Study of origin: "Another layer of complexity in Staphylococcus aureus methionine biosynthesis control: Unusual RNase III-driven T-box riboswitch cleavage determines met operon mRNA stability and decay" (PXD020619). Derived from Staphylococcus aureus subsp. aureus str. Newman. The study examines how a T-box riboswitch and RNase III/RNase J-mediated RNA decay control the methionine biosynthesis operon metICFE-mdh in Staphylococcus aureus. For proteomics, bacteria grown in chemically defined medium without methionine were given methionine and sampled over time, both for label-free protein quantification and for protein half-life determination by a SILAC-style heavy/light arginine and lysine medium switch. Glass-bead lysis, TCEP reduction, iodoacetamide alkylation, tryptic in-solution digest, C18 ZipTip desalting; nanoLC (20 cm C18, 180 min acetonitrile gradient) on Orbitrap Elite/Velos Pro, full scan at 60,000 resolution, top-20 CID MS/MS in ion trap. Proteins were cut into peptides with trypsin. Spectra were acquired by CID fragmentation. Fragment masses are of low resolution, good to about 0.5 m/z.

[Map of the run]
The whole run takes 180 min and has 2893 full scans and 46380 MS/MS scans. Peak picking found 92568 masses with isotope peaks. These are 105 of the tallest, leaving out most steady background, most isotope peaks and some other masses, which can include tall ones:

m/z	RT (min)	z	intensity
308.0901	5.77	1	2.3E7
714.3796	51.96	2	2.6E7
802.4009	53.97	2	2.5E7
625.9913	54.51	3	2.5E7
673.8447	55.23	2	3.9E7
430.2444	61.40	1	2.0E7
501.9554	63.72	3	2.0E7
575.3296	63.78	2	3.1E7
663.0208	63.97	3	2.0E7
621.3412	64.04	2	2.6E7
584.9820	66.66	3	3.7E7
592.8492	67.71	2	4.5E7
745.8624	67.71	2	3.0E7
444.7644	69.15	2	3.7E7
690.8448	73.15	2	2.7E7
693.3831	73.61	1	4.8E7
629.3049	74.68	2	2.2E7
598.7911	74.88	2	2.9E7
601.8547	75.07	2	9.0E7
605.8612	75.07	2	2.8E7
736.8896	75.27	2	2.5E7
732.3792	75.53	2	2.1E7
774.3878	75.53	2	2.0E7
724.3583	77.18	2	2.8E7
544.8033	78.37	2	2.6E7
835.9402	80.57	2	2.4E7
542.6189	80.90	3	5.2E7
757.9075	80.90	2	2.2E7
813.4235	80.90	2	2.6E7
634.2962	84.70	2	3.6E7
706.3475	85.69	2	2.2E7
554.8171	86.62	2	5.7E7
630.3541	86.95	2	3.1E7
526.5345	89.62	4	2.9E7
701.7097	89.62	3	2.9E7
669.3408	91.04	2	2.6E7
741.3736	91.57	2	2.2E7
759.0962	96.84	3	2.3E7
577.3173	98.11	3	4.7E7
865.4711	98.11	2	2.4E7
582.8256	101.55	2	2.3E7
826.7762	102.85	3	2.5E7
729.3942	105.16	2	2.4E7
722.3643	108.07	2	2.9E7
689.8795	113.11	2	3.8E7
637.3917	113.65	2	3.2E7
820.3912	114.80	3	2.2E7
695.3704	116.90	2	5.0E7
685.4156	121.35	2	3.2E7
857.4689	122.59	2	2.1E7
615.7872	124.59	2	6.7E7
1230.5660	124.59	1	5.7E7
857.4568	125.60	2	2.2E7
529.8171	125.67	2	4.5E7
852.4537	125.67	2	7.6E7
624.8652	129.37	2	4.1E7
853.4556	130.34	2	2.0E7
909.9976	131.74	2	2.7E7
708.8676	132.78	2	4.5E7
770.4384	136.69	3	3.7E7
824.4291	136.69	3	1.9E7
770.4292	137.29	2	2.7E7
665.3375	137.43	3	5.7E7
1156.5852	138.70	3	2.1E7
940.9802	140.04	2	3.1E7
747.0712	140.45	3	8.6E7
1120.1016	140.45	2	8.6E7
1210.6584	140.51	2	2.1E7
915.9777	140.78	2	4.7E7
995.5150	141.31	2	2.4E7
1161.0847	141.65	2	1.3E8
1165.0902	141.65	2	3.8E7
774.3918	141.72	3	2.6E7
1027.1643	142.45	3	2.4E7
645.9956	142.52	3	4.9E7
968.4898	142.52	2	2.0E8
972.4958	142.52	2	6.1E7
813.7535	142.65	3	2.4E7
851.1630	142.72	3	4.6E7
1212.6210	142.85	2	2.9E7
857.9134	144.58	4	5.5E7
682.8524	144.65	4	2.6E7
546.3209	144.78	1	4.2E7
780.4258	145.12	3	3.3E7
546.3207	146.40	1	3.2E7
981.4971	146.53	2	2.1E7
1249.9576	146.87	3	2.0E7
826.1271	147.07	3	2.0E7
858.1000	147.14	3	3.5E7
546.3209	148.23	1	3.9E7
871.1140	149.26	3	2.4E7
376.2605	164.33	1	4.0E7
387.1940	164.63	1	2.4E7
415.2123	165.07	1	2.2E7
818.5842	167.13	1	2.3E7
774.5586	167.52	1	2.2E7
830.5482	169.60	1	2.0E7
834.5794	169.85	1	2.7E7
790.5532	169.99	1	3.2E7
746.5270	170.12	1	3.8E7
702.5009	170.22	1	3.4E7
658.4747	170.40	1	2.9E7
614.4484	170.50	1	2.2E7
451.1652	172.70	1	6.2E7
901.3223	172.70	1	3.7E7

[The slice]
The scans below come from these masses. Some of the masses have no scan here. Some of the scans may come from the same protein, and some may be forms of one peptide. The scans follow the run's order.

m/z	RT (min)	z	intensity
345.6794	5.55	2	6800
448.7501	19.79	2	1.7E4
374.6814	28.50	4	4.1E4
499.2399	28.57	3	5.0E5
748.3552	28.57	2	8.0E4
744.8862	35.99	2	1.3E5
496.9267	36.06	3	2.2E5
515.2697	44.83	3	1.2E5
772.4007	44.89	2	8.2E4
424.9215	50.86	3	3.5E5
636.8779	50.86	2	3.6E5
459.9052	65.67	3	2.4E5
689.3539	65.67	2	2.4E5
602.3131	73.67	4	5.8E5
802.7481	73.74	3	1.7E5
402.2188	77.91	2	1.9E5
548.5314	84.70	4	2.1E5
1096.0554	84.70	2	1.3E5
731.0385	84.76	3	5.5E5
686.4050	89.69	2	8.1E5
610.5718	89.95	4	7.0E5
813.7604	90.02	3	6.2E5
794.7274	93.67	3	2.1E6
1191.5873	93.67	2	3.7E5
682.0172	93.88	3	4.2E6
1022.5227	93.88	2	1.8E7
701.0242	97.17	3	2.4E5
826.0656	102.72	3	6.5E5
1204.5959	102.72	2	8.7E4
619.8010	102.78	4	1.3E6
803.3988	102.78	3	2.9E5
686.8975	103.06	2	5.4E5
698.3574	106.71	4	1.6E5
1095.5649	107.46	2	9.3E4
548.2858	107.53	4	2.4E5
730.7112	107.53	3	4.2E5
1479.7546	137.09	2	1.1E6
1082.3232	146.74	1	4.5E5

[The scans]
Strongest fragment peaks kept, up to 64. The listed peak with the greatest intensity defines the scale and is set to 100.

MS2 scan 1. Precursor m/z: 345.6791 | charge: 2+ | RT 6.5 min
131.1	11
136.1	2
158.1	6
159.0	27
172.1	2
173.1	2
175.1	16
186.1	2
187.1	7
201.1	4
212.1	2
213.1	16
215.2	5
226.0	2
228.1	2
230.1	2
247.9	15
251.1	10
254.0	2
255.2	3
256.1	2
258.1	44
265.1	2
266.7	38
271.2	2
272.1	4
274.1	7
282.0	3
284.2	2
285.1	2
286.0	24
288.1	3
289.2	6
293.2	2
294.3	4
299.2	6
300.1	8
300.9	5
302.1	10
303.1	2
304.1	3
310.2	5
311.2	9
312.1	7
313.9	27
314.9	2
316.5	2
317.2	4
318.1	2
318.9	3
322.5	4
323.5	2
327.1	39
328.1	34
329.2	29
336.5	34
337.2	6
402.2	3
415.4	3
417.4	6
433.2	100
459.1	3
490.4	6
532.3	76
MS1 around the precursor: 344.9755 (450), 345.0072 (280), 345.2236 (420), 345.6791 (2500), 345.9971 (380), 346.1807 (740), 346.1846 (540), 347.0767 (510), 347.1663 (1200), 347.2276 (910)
First choice: SAVSGGGR (0.80)
Peaks accounted for: 433.2 y5, 532.3 y6, 258.1 b3, 266.7 y6^2+, 336.5 prec-18^2+, 159.0 b2, 175.1 y1, 131.1 a2, 302.1 y7^2+, 289.2 y3, 158.1 y1-17, 272.1 y3-17, 402.2 b5, 459.1 b6, 230.1 a3, 271.2 y3-18

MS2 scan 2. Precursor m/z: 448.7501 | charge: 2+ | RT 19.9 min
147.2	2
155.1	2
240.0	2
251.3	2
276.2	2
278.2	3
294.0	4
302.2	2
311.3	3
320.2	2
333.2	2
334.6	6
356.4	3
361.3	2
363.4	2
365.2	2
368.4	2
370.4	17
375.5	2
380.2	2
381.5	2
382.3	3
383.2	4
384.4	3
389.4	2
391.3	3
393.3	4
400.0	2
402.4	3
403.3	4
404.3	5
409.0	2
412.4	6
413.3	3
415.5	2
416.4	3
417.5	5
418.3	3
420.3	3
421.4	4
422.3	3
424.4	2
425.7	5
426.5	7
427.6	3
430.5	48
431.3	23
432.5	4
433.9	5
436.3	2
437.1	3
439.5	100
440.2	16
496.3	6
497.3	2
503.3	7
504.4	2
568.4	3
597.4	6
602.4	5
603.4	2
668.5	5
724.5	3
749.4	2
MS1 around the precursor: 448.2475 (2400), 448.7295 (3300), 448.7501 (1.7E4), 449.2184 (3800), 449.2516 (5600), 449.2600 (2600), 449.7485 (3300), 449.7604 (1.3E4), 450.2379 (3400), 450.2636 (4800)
First choice: EVATNAGVK[Label:13C(6)15N(2)] (0.99)
Peaks accounted for: 439.5 prec-18^2+, 496.3 y5, 597.4 y6, 668.5 y7, 383.2 b4-18, 311.3 y3, 724.5 b8-18, 382.3 y4, 155.1 y1

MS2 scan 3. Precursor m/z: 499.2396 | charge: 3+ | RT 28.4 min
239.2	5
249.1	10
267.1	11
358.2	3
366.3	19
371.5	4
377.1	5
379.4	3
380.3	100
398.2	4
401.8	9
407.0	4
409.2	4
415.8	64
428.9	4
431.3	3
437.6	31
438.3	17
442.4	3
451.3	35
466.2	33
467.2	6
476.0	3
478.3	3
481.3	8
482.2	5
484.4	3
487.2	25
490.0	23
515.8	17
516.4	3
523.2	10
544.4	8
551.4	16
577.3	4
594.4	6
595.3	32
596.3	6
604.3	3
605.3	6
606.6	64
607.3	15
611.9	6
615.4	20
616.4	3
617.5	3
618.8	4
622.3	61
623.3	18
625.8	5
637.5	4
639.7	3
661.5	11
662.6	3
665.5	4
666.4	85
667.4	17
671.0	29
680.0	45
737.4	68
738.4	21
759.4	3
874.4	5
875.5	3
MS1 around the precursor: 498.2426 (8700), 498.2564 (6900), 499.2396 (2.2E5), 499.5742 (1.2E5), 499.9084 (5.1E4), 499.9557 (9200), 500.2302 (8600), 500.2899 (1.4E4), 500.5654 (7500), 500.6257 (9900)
First choice: HEQGAVHAAEGYAR (0.99)
Peaks accounted for: 380.3 b7^2+, 666.4 y6, 737.4 y7, 415.8 b8^2+, 622.3 b6, 680.0 y13^2+, 451.3 b9^2+, 466.2 y4, 595.3 y5, 437.6 y8^2+, 671.0 y13-18^2+, 487.2 y9^2+, 738.4 y7 isotope, 615.4 y12^2+, 623.3 b6 isotope, 515.8 b10^2+, 667.4 y6 isotope, 551.4 y11^2+, 267.1 b2, 661.5 b13^2+, 249.1 b2-18, 523.2 b5, 544.4 b11^2+, 596.3 y5 isotope, 467.2 y4 isotope, 874.4 y8, 625.8 b12^2+, 239.2 a2, 577.3 y5-18, 409.2 y3, 759.4 b7, 875.5 y8 isotope, 604.3 b6-18

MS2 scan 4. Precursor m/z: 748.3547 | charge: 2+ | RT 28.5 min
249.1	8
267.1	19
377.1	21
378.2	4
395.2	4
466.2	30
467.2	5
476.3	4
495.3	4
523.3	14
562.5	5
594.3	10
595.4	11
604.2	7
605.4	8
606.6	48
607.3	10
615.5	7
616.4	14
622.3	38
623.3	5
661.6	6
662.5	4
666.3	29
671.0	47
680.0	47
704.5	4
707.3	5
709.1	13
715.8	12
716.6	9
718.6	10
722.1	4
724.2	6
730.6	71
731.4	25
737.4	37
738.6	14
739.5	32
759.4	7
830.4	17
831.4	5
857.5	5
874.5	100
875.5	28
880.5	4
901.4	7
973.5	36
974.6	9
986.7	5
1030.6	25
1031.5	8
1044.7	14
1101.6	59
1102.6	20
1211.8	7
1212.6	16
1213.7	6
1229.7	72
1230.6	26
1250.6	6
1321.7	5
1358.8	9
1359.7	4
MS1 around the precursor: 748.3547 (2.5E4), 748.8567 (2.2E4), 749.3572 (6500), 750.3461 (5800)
The same neutral mass as scan 3, at another charge and at about the same time. Shared peaks include that scan's b7, y4, y5, y6, y7, y8, y12^2+ and y13^2+.
First choice: HEQGAVHAAEGYAR (0.99)
Peaks accounted for: 874.5 y8, 1229.7 y12, 1101.6 y11, 680.0 y13^2+, 671.0 y13-18^2+, 622.3 b6, 737.4 y7, 973.5 y9, 739.5 prec-18^2+, 466.2 y4, 666.3 y6, 875.5 y8 isotope, 1230.6 y12 isotope, 1030.6 b10, 377.1 b3-18, 1102.6 y11 isotope, 267.1 b2, 830.4 b8, 1212.6 y12-17, 1044.7 y10, 523.3 b5, 738.6 y7 isotope, 595.4 y5, 594.3 a6, 1358.8 y13, 974.6 y9 isotope, 1031.5 b10 isotope, 249.1 b2-18, 605.4 b6-17, 615.5 y12^2+, 759.4 b7, 901.4 b9, 604.2 b6-18, 1213.7 y12-17 isotope, 1250.6 b12, 623.3 b6 isotope, 857.5 y8-17, 1321.7 b13, 831.4 b8 isotope, 467.2 y4 isotope, 1359.7 y13 isotope, 395.2 b3, 495.3 a5

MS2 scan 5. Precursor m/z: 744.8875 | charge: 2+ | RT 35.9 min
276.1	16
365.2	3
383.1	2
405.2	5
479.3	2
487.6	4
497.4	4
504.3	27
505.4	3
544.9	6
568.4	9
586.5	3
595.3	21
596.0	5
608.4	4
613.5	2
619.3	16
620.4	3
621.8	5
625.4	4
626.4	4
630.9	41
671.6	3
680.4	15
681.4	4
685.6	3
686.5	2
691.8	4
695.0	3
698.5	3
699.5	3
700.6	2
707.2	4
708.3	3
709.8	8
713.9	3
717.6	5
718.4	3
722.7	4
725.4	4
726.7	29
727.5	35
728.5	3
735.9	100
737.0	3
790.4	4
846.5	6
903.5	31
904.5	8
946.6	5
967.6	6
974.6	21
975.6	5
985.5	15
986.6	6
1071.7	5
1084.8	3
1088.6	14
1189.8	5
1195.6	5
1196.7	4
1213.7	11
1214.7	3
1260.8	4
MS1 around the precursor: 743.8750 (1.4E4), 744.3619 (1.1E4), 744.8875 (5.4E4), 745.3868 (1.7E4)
Against scan 2, the neutral mass is about 592.27 Da heavier. Shifted by that mass: scan 2's y3 to 903.5 (y8 here), y4 to 974.6 (y9 here), y5 to 1088.6 (y10 here), y6 to 1189.8 (y11 here), y7 to 1260.8 (y12 here).
First choice: EVATNAGVKDVETR (0.99)
Peaks accounted for: 735.9 prec-18^2+, 630.9 y12^2+, 903.5 y8, 504.3 y4, 974.6 y9, 595.3 y11^2+, 276.1 y2, 619.3 y5, 985.5 b10, 680.4 y13^2+, 1088.6 y10, 1213.7 b12, 568.4 b6-18, 904.5 y8 isotope, 544.9 y10^2+, 986.6 b10 isotope, 967.6 b10-18, 846.5 y7, 405.2 y3, 1195.6 b12-18, 1189.8 y11, 975.6 y9 isotope, 725.4 b8-17, 497.4 b5-18, 625.4 b7-18, 1260.8 y12, 505.4 y4 isotope, 620.4 y5 isotope, 1214.7 b12 isotope, 1084.8 b11, 383.1 b4-18

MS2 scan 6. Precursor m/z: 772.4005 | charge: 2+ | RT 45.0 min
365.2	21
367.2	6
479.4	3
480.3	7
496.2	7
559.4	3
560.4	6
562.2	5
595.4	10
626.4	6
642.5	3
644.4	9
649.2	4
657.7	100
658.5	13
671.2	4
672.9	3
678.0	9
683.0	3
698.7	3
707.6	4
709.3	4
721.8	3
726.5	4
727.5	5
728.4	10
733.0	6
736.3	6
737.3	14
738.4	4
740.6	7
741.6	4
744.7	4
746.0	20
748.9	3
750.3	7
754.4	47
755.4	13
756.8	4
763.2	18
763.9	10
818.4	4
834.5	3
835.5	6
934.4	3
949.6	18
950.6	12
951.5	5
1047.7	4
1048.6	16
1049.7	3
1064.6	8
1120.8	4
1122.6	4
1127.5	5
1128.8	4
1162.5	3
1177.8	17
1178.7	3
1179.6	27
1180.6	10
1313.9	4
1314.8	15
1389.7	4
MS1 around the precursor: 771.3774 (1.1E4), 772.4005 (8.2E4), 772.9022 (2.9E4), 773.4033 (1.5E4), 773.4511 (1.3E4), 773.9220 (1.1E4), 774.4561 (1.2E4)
First choice: TQHEVNQNIDPLK[Label:13C(6)15N(2)] (0.99)
Peaks accounted for: 657.7 y11^2+, 1179.6 b10, 365.2 y3, 949.6 y8, 1177.8 y10, 1048.6 y9, 1314.8 y11, 950.6 y8 isotope, 595.4 b5, 1180.6 b10 isotope, 1064.6 b9, 480.3 y4, 496.2 b4, 835.5 y7, 367.2 b3, 709.3 b6, 707.6 y6, 1047.7 b9-17, 1389.7 b12, 1178.7 y10 isotope, 934.4 b8-17, 1049.7 y9 isotope, 1162.5 b10-17, 479.4 b4-17

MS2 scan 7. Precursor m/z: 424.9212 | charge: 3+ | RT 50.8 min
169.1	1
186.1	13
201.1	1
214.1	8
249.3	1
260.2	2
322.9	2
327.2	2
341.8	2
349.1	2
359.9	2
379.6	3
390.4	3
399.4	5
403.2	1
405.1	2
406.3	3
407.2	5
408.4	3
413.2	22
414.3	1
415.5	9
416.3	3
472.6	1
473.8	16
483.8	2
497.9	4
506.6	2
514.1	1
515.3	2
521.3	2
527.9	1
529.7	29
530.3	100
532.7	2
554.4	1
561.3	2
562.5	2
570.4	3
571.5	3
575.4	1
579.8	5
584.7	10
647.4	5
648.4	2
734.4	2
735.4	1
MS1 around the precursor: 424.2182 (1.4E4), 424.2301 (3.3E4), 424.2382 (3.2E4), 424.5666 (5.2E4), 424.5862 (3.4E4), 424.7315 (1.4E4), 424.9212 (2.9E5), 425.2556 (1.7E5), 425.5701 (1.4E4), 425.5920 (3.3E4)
First choice: NVLSTLEQPK[Label:13C(6)15N(2)]K[Label:13C(6)15N(2)] (0.99)
Peaks accounted for: 530.3 y9^2+, 473.8 y8^2+, 186.1 a2, 214.1 b2, 579.8 y10^2+, 521.3 y9-18^2+

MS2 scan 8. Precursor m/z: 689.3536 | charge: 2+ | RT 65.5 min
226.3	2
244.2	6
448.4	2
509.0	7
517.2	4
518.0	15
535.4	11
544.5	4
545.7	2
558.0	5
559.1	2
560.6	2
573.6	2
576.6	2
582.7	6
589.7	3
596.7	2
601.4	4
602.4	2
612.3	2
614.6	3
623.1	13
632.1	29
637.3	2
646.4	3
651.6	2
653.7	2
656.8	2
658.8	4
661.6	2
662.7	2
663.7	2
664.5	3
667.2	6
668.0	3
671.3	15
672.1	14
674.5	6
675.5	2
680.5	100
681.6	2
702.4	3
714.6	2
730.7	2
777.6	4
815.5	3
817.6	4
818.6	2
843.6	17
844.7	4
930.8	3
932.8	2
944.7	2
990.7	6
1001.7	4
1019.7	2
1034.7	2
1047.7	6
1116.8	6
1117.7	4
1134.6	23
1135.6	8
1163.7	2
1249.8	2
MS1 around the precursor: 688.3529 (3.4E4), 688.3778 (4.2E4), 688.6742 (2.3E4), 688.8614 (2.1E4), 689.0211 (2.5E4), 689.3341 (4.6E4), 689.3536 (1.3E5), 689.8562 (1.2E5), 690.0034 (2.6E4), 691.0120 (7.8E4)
First choice: DVETRLEFGSPK (0.99)
Peaks accounted for: 680.5 prec-18^2+, 632.1 y11^2+, 1134.6 b10, 843.6 b7, 518.0 y9^2+, 623.1 y11-18^2+, 535.4 y5, 1135.6 b10 isotope, 990.7 b8, 1047.7 b9, 244.2 y2, 1116.8 b10-18, 601.4 b5, 844.7 b7 isotope, 777.6 y7, 664.5 y6, 815.5 a7, 646.4 y6-18, 714.6 b6, 1019.7 a9, 226.3 y2-18, 1163.7 y10, 602.4 b5 isotope, 1034.7 y9

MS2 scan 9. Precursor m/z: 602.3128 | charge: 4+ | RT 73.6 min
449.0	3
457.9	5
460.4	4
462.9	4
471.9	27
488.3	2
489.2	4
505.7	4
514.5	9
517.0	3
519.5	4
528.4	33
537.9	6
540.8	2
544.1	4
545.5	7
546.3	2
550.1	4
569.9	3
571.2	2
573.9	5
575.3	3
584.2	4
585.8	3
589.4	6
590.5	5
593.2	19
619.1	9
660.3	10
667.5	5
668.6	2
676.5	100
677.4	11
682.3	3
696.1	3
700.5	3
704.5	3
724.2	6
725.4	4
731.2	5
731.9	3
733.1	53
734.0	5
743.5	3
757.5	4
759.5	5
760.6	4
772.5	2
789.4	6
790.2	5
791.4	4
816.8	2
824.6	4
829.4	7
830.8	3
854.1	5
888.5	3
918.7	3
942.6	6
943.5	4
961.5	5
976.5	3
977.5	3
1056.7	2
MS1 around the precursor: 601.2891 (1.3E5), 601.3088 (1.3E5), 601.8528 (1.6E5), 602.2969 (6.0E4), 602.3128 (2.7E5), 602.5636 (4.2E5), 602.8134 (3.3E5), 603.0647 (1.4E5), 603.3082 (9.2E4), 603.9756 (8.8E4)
First choice: SKHFAEELLN[Deamidated]GYKEVATNAGVK (0.98)
Peaks accounted for: 676.5 y13^2+, 733.1 y14^2+, 528.4 b9^2+, 471.9 b8^2+, 660.3 y7, 619.1 y12^2+, 829.4 b7, 589.4 y6, 942.6 b8, 759.5 y8, 943.5 b8 isotope, 888.5 y9, 488.3 y5

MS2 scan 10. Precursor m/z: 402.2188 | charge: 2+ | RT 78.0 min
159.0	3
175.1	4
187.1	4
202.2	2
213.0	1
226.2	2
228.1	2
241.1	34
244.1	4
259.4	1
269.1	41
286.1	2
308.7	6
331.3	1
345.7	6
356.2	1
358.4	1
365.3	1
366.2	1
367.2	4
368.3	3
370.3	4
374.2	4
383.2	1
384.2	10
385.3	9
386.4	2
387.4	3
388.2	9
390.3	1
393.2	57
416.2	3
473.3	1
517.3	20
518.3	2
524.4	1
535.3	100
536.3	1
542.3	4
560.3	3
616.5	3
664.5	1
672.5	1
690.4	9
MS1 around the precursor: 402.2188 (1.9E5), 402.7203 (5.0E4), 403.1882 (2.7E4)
First choice: [Delta:H(2)C(2)]-LEFGSPK (0.40)
Peaks accounted for: 535.3 y5, 393.2 prec-18^2+, 269.1 b2, 241.1 a2, 517.3 y5-18, 388.2 y4 or a3, 244.1 y2, 370.3 y4-18, 542.3 b5-18, 560.3 b5, 416.2 b3, 226.2 y2-18, 536.3 y5 isotope

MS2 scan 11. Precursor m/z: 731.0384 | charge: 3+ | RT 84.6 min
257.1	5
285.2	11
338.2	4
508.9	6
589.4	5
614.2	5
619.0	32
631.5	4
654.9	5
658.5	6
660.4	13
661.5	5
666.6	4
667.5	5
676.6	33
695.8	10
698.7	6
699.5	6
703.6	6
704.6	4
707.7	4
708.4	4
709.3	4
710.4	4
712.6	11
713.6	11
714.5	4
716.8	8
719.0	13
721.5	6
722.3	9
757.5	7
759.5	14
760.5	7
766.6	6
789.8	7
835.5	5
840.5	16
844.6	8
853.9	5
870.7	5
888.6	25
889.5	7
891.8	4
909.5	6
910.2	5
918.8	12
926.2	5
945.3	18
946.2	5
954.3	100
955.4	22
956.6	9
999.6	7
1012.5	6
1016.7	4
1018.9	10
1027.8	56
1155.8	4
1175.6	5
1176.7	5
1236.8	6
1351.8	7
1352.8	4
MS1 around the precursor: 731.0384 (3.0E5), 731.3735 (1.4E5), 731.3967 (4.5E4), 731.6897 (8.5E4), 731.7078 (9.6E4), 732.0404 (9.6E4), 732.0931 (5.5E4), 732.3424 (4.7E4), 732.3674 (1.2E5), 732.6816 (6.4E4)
Compared with scan 9, this peptide measures about 215.13 Da lighter. The peaks in common include that scan's y6, y7, y8, y9, y12^2+ and y13^2+.
First choice: HFAEELLN[Deamidated]GYKEVATNAGVK (0.99)
Peaks accounted for: 954.3 y18^2+, 1027.8 y19^2+, 676.6 y13^2+, 619.0 y12^2+, 888.6 y9, 945.3 b17^2+ or y18-18^2+, 840.5 b7, 759.5 y8, 660.4 y7, 918.8 y17^2+, 285.2 b2, 1018.9 y19-18^2+ or y19-17^2+, 716.8 b12^2+, 999.6 y10-17, 1351.8 y13, 889.5 y9 isotope, 760.5 y8 isotope, 1012.5 b9, 1236.8 y12, 766.6 b13^2+, 508.9 y10^2+, 257.1 a2, 589.4 y6, 1175.6 b10, 853.9 y16^2+, 661.5 y7 isotope, 1016.7 y10, 338.2 b3-18, 1352.8 y13 isotope

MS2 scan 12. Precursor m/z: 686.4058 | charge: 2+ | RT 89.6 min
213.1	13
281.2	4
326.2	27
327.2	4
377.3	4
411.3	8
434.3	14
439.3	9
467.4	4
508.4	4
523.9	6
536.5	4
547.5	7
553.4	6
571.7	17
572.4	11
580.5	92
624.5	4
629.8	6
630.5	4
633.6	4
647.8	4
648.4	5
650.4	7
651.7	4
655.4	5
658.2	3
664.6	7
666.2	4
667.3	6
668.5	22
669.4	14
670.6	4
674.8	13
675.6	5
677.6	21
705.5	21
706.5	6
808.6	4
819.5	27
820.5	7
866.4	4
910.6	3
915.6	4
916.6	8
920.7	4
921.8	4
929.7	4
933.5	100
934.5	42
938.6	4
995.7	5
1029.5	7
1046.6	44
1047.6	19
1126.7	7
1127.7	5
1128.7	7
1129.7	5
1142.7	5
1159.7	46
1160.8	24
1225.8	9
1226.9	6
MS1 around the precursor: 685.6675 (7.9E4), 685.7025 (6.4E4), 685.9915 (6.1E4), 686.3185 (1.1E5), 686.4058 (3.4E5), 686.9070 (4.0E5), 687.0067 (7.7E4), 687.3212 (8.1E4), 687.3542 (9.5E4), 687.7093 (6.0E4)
First choice: IVLINNGTLGMVK (0.99)
Peaks accounted for: 933.5 y9, 580.5 y11^2+, 1159.7 y11, 1046.6 y10, 934.5 y9 isotope, 326.2 b3, 819.5 y8, 1160.8 y11 isotope, 705.5 y7, 677.6 prec-18^2+, 1047.6 y10 isotope, 571.7 y11-18^2+, 434.3 y4, 213.1 b2, 1225.8 b12, 439.3 b4, 411.3 a4, 547.5 y5, 1126.7 b11, 820.5 y8 isotope, 1029.5 y10-17, 650.4 b6-17, 553.4 b5, 523.9 y10^2+, 1226.9 b12 isotope, 1142.7 y11-17, 1127.7 b11 isotope, 648.4 y6, 995.7 b10, 915.6 y9-18, 920.7 b9-18, 938.6 b9, 467.4 y9^2+, 377.3 y3, 536.5 b5-17, 910.6 a9

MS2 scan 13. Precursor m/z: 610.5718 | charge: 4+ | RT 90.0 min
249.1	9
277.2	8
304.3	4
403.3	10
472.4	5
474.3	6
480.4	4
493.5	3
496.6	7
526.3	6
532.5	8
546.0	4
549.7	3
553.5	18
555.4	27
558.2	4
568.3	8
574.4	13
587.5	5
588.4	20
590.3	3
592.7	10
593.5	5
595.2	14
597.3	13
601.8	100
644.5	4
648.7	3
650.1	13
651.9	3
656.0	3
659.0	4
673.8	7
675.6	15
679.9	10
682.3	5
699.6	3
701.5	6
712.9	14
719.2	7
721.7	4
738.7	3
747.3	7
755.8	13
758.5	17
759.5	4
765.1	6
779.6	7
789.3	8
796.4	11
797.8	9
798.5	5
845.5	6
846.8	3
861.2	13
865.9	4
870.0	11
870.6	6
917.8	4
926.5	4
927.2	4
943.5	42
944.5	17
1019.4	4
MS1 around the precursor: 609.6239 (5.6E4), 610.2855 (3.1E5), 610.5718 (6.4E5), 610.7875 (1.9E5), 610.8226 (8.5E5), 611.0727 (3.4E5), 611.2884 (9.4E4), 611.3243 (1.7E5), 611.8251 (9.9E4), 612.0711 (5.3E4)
First choice: KLAHEINADLIMSGTSGLNAVER (0.99)
Peaks accounted for: 588.4 y5, 553.5 b10^2+, 758.5 y7, 675.6 b12^2+, 712.9 b21^3+, 755.8 b22^3+, 861.2 b17-18^2+, 870.0 b17^2+, 403.3 y3, 679.9 b20^3+, 719.2 b13^2+, 701.5 y6, 474.3 y4, 845.5 y8, 759.5 y7 isotope, 304.3 y2, 546.0 y11^2+

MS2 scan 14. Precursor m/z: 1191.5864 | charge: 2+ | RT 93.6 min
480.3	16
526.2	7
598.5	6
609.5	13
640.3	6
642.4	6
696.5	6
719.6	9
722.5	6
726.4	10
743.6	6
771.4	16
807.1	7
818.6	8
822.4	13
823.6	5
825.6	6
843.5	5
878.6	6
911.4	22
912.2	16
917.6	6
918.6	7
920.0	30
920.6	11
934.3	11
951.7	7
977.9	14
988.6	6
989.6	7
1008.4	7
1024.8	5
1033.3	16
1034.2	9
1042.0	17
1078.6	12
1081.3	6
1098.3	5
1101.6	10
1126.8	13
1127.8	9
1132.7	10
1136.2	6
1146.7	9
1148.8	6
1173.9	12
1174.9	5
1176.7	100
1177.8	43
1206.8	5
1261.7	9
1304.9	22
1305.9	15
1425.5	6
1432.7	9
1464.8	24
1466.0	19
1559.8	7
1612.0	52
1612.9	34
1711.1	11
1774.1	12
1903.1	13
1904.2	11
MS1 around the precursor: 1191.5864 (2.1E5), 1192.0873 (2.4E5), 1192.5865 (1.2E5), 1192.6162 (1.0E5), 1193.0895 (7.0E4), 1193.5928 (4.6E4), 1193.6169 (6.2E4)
First choice: LGEEDQVFC[Carbamidomethyl]KPQQTIEYIGK (0.99)
Peaks accounted for: 1176.7 y10, 1612.0 y13, 1177.8 y10 isotope, 1612.9 y13 isotope, 920.0 y15^2+, 1464.8 y12, 1304.9 y11, 1466.0 y12 isotope, 1042.0 y17^2+, 480.3 y4, 1033.3 y17-18^2+, 771.4 b7, 1305.9 y11 isotope, 977.9 y16^2+, 1903.1 b16, 609.5 y5, 1078.6 b9, 1774.1 b15, 1711.1 y14, 1904.2 b16 isotope, 526.2 b5-18, 1559.8 b13, 918.6 b8, 951.7 y8, 743.6 a7, 722.5 y6, 1206.8 b10, 823.6 y7

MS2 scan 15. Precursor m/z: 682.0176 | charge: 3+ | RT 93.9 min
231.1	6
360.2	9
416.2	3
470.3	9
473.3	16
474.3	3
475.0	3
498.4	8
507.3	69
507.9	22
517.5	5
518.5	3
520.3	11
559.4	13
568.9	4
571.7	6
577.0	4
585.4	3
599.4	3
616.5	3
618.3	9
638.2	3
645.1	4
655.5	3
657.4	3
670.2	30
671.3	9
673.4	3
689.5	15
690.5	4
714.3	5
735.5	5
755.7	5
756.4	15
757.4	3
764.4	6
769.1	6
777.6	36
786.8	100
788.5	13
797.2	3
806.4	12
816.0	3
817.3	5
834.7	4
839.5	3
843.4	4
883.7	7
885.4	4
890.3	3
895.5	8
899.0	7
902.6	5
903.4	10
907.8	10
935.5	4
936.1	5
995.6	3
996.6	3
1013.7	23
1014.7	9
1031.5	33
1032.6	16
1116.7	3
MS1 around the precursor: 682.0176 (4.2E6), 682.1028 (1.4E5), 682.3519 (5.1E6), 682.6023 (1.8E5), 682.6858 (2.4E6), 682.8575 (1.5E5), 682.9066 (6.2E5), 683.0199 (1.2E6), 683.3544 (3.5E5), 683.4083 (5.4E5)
First choice: TEELPADFQPQVATTQLR (0.99)
Peaks accounted for: 786.8 y14^2+, 507.3 y9^2+ or b9-18^2+, 777.6 y14-18^2+, 1031.5 b9, 1013.7 y9, 473.3 b4, 1032.6 b9 isotope, 756.4 b7, 689.5 y6, 788.5 y7, 907.8 y16^2+, 903.4 b8, 1014.7 y9 isotope, 360.2 b3, 618.3 y5, 498.4 y9-18^2+, 764.4 b14^2+, 231.1 b2, 517.5 y4, 935.5 b17^2+, 690.5 y6 isotope, 885.4 b8-18, 645.1 y11^2+, 757.4 b7 isotope, 416.2 y3, 995.6 y9-18, 474.3 b4 isotope

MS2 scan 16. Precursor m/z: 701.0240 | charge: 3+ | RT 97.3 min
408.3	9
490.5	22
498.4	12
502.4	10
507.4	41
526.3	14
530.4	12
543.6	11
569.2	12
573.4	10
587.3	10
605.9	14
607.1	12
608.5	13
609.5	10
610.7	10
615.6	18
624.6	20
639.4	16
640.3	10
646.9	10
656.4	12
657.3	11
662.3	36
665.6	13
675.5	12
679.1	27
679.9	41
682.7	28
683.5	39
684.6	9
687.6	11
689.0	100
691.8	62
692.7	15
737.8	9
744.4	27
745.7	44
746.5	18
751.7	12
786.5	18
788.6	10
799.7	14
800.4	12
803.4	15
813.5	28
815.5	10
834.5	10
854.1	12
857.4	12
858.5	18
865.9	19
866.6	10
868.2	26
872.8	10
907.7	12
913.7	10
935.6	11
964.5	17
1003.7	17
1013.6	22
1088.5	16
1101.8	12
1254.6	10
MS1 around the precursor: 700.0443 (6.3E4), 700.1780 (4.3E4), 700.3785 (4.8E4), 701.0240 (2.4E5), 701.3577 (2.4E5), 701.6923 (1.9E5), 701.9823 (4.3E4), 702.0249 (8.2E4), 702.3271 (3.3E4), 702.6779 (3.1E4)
First choice: [Carbamidomethyl]-TEELPADFQPQVATTQLR (0.35)
Peaks accounted for: 507.4 y9^2+, 813.5 b7, 1013.6 y9, 786.5 y14^2+, 1088.5 b9, 907.7 y16^2+ or b16^2+, 530.4 b4, 788.6 y7

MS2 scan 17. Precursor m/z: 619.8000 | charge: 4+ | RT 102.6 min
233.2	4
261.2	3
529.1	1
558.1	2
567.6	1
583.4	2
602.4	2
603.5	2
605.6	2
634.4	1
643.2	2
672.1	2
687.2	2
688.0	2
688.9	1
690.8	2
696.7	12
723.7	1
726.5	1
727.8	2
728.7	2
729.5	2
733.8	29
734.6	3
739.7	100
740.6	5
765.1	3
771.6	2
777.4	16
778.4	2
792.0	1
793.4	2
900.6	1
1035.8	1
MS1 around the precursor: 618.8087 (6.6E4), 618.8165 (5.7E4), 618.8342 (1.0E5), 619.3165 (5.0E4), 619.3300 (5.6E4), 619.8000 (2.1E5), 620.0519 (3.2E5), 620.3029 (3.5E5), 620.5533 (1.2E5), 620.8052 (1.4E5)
First choice: FLEC[Carbamidomethyl]LNDKNVETIEHSDWVK (0.99)
Peaks accounted for: 739.7 y18^3+, 733.8 y18-18^3+ or y18-17^3+, 777.4 b6, 696.7 y17^3+, 233.2 a2, 261.2 b2, 558.1 y9^2+, 605.6 y15^3+, 771.6 y6, 778.4 b6 isotope

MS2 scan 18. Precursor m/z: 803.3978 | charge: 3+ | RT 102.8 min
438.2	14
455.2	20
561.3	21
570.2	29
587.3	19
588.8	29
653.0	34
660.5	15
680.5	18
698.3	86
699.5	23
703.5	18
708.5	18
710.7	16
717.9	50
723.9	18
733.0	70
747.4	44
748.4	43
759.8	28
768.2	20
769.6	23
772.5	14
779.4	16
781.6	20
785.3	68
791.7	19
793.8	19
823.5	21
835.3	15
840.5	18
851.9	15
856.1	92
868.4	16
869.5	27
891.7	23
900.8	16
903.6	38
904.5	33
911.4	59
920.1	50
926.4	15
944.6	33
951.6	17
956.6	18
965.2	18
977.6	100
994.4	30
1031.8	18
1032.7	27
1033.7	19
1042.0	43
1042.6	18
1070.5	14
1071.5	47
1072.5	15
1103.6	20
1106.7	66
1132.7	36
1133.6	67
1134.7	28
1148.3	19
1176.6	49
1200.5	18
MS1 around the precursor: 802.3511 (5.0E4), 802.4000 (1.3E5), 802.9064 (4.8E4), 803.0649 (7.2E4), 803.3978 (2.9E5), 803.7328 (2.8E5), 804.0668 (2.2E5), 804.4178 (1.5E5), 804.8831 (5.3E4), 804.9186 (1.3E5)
Compared with scan 14, this peptide measures about 26.01 Da heavier. The peaks in common include scan 14's y7, y8, y10, y15^2+, y16^2+ and y17^2+. Moved by the same mass: scan 14's b8 to 944.6.
First choice: [Delta:H(2)C(2)]-LGEEDQVFC[Carbamidomethyl]KPQQTIEYIGK (0.85)
Peaks accounted for: 977.6 y16^2+, 856.1 y14^2+, 698.3 b6, 733.0 y12^2+, 1106.7 y18^2+, 920.1 y15^2+, 1176.6 y10, 1042.0 y17^2+, 653.0 y11^2+, 944.6 b8, 588.8 y10^2+, 570.2 b5, 891.7 b15-18^2+, 823.5 y7, 455.2 b4, 793.8 b13^2+, 965.2 b16^2+, 951.6 y8, 779.4 b7-18, 900.8 b15^2+, 926.4 b8-18

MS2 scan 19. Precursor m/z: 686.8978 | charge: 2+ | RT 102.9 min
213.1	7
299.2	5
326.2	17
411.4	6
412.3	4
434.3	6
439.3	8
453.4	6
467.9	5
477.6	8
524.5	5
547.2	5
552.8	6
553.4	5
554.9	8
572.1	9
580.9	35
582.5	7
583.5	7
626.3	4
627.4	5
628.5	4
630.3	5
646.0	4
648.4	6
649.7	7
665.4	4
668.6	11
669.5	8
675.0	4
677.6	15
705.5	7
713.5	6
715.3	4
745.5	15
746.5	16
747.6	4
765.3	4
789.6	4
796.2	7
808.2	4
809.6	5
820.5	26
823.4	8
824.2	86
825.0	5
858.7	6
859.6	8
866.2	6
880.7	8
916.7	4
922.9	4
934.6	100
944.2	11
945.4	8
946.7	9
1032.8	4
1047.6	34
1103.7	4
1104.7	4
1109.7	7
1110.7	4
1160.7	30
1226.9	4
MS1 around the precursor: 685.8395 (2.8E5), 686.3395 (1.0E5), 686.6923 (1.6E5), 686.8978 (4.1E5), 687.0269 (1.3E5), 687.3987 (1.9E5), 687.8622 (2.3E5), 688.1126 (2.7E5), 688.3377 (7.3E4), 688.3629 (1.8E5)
Compared with scan 12, the neutral mass is about 0.98 Da heavier. Shared peaks include scan 12's b3, b4, b5, y4, y6, y7, y9^2+ and y11^2+.
First choice: IVLINN[Deamidated]GTLGMVK (0.99)
Peaks accounted for: 934.6 y9, 580.9 y11^2+, 1047.6 y10, 1160.7 y11, 820.5 y8, 326.2 b3, 668.6 b6, 572.1 y11-18^2+, 439.3 b4, 1109.7 b11-18, 705.5 y7, 213.1 b2, 434.3 y4, 411.4 a4, 648.4 y6, 809.6 b8-17, 467.9 y9^2+, 553.4 b5, 524.5 y10^2+, 1226.9 b12

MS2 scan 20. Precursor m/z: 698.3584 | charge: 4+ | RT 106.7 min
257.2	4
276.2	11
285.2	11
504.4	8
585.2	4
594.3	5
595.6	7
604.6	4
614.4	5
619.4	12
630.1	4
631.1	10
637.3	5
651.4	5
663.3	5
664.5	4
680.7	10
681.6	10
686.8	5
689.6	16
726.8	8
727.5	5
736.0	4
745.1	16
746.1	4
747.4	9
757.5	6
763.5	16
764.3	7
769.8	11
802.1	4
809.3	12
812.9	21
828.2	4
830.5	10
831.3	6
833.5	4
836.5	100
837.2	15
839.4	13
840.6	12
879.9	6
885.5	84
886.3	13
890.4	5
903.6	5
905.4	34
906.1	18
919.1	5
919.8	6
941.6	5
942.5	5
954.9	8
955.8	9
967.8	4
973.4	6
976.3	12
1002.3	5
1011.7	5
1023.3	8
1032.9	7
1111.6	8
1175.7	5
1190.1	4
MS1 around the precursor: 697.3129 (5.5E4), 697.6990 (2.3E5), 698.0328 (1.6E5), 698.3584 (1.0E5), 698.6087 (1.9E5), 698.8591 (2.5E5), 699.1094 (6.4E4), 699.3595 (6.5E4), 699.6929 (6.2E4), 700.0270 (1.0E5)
Relative to scan 5, the neutral mass is about 1301.64 Da heavier. Recurring here: that scan's y2, y4, y5, y8, y12^2+ and y13^2+.
First choice: HFAEELLNGYKEVATNAGVKDVETR (0.99)
Peaks accounted for: 836.5 y23^3+, 885.5 y24^3+ or y8-18, 745.1 y14^2+, 763.5 b21^3+ or y21-18^3+, 839.4 b23^3+, 809.3 y15^2+, 976.3 y18^2+, 619.4 y5, 769.8 y21^3+, 276.2 y2, 285.2 b2, 631.1 y12^2+, 680.7 y13^2+, 747.4 y6, 726.8 y20^3+, 504.4 y4, 903.6 y8, 727.5 b6, 890.4 y16^2+, 919.1 y17^2+, 614.4 b5, 257.2 a2, 736.0 y14-18^2+

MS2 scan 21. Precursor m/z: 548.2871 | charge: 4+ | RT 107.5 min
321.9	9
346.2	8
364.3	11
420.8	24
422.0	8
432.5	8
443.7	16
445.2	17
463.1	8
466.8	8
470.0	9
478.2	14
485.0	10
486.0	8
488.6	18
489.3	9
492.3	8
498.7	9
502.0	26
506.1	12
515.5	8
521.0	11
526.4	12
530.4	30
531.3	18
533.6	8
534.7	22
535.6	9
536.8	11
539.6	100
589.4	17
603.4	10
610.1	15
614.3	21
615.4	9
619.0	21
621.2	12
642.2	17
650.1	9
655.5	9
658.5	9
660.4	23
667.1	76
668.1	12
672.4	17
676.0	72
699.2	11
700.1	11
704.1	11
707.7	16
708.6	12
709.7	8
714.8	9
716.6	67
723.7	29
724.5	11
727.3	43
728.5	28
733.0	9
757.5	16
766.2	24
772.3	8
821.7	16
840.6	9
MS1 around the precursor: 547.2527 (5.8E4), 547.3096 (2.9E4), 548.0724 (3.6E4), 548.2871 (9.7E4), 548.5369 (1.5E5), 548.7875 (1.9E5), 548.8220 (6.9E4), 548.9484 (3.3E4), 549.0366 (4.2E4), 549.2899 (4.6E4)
Against scan 11, the neutral mass is about 0.97 Da lighter. The peaks in common include that scan's b7, b12^2+, b13^2+, y6, y7 and y12^2+.
First choice: HFAEELLNGYKEVATNAGVK (0.99)
Peaks accounted for: 667.1 y13-18^2+, 676.0 y13^2+, 716.6 b12^2+, 727.3 b6, 766.2 b13^2+, 660.4 y7, 619.0 y12^2+, 614.3 b5, 589.4 y6, 840.6 b7, 615.4 b5 isotope

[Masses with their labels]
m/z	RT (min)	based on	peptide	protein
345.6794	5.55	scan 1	SAVSGGGR (uncertain)	rplD, if the peptide is right
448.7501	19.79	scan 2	EVATNAGVK[Label:13C(6)15N(2)]	SAV1710
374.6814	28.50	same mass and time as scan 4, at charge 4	HEQGAVHAAEGYAR	ilvB
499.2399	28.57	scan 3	HEQGAVHAAEGYAR	ilvB
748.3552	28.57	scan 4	HEQGAVHAAEGYAR	ilvB
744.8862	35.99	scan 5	EVATNAGVKDVETR	SAV1710
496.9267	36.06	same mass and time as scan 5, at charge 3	EVATNAGVKDVETR	SAV1710
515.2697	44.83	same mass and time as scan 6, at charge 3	TQHEVNQNIDPLK[Label:13C(6)15N(2)]	ilvB
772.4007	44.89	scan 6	TQHEVNQNIDPLK[Label:13C(6)15N(2)]	ilvB
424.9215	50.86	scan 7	NVLSTLEQPK[Label:13C(6)15N(2)]K[Label:13C(6)15N(2)]	rplD
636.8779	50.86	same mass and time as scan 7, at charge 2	NVLSTLEQPK[Label:13C(6)15N(2)]K[Label:13C(6)15N(2)]	rplD
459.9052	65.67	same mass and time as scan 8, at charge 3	DVETRLEFGSPK	SAV1710
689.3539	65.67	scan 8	DVETRLEFGSPK	SAV1710
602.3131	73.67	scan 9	SKHFAEELLN[Deamidated]GYKEVATNAGVK	SAV1710
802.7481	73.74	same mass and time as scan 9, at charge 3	SKHFAEELLN[Deamidated]GYKEVATNAGVK	SAV1710
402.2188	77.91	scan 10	[Delta:H(2)C(2)]-LEFGSPK (only a guess)	SAV1710, if the peptide is right
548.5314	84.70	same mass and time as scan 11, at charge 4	HFAEELLN[Deamidated]GYKEVATNAGVK	SAV1710
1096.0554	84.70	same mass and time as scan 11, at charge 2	HFAEELLN[Deamidated]GYKEVATNAGVK	SAV1710
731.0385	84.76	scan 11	HFAEELLN[Deamidated]GYKEVATNAGVK	SAV1710
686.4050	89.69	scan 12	IVLINNGTLGMVK	ilvB
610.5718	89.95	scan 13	KLAHEINADLIMSGTSGLNAVER	SAV1710
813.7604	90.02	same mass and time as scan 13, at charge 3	KLAHEINADLIMSGTSGLNAVER	SAV1710
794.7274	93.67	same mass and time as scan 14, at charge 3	LGEEDQVFC[Carbamidomethyl]KPQQTIEYIGK	ilvB
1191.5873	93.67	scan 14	LGEEDQVFC[Carbamidomethyl]KPQQTIEYIGK	ilvB
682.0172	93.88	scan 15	TEELPADFQPQVATTQLR	SAV1710
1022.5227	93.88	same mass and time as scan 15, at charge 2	TEELPADFQPQVATTQLR	SAV1710
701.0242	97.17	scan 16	[Carbamidomethyl]-TEELPADFQPQVATTQLR (only a guess)	SAV1710, if the peptide is right
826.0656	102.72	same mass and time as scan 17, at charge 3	FLEC[Carbamidomethyl]LNDKNVETIEHSDWVK	ilvB
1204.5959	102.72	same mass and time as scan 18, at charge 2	[Delta:H(2)C(2)]-LGEEDQVFC[Carbamidomethyl]KPQQTIEYIGK	ilvB
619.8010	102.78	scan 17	FLEC[Carbamidomethyl]LNDKNVETIEHSDWVK	ilvB
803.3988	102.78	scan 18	[Delta:H(2)C(2)]-LGEEDQVFC[Carbamidomethyl]KPQQTIEYIGK	ilvB
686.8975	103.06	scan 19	IVLINN[Deamidated]GTLGMVK	ilvB
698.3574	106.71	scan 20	HFAEELLNGYKEVATNAGVKDVETR	SAV1710
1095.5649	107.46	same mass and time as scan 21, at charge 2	HFAEELLNGYKEVATNAGVK	SAV1710
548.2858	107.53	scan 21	HFAEELLNGYKEVATNAGVK	SAV1710
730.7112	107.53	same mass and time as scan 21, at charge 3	HFAEELLNGYKEVATNAGVK	SAV1710
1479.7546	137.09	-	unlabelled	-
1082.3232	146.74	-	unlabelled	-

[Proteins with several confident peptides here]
- Scans 2, 5, 8, 9, 11, 13, 15, 20 and 21: 8 peptides of Putative universal stress protein SAV1710 (SAV1710, Q99TF3). These scans cover residues 60-93, 99-121 and 144-161 of its 166 residues. Scans 10 and 16 may belong here too.
- Scans 3, 4, 6, 12, 14, 17, 18 and 19: 5 peptides of Acetolactate synthase (ilvB, A0A0H3K9N7). These scans cover residues 4-16, 80-93, 355-374, 387-406 and 493-505 of its 589 residues.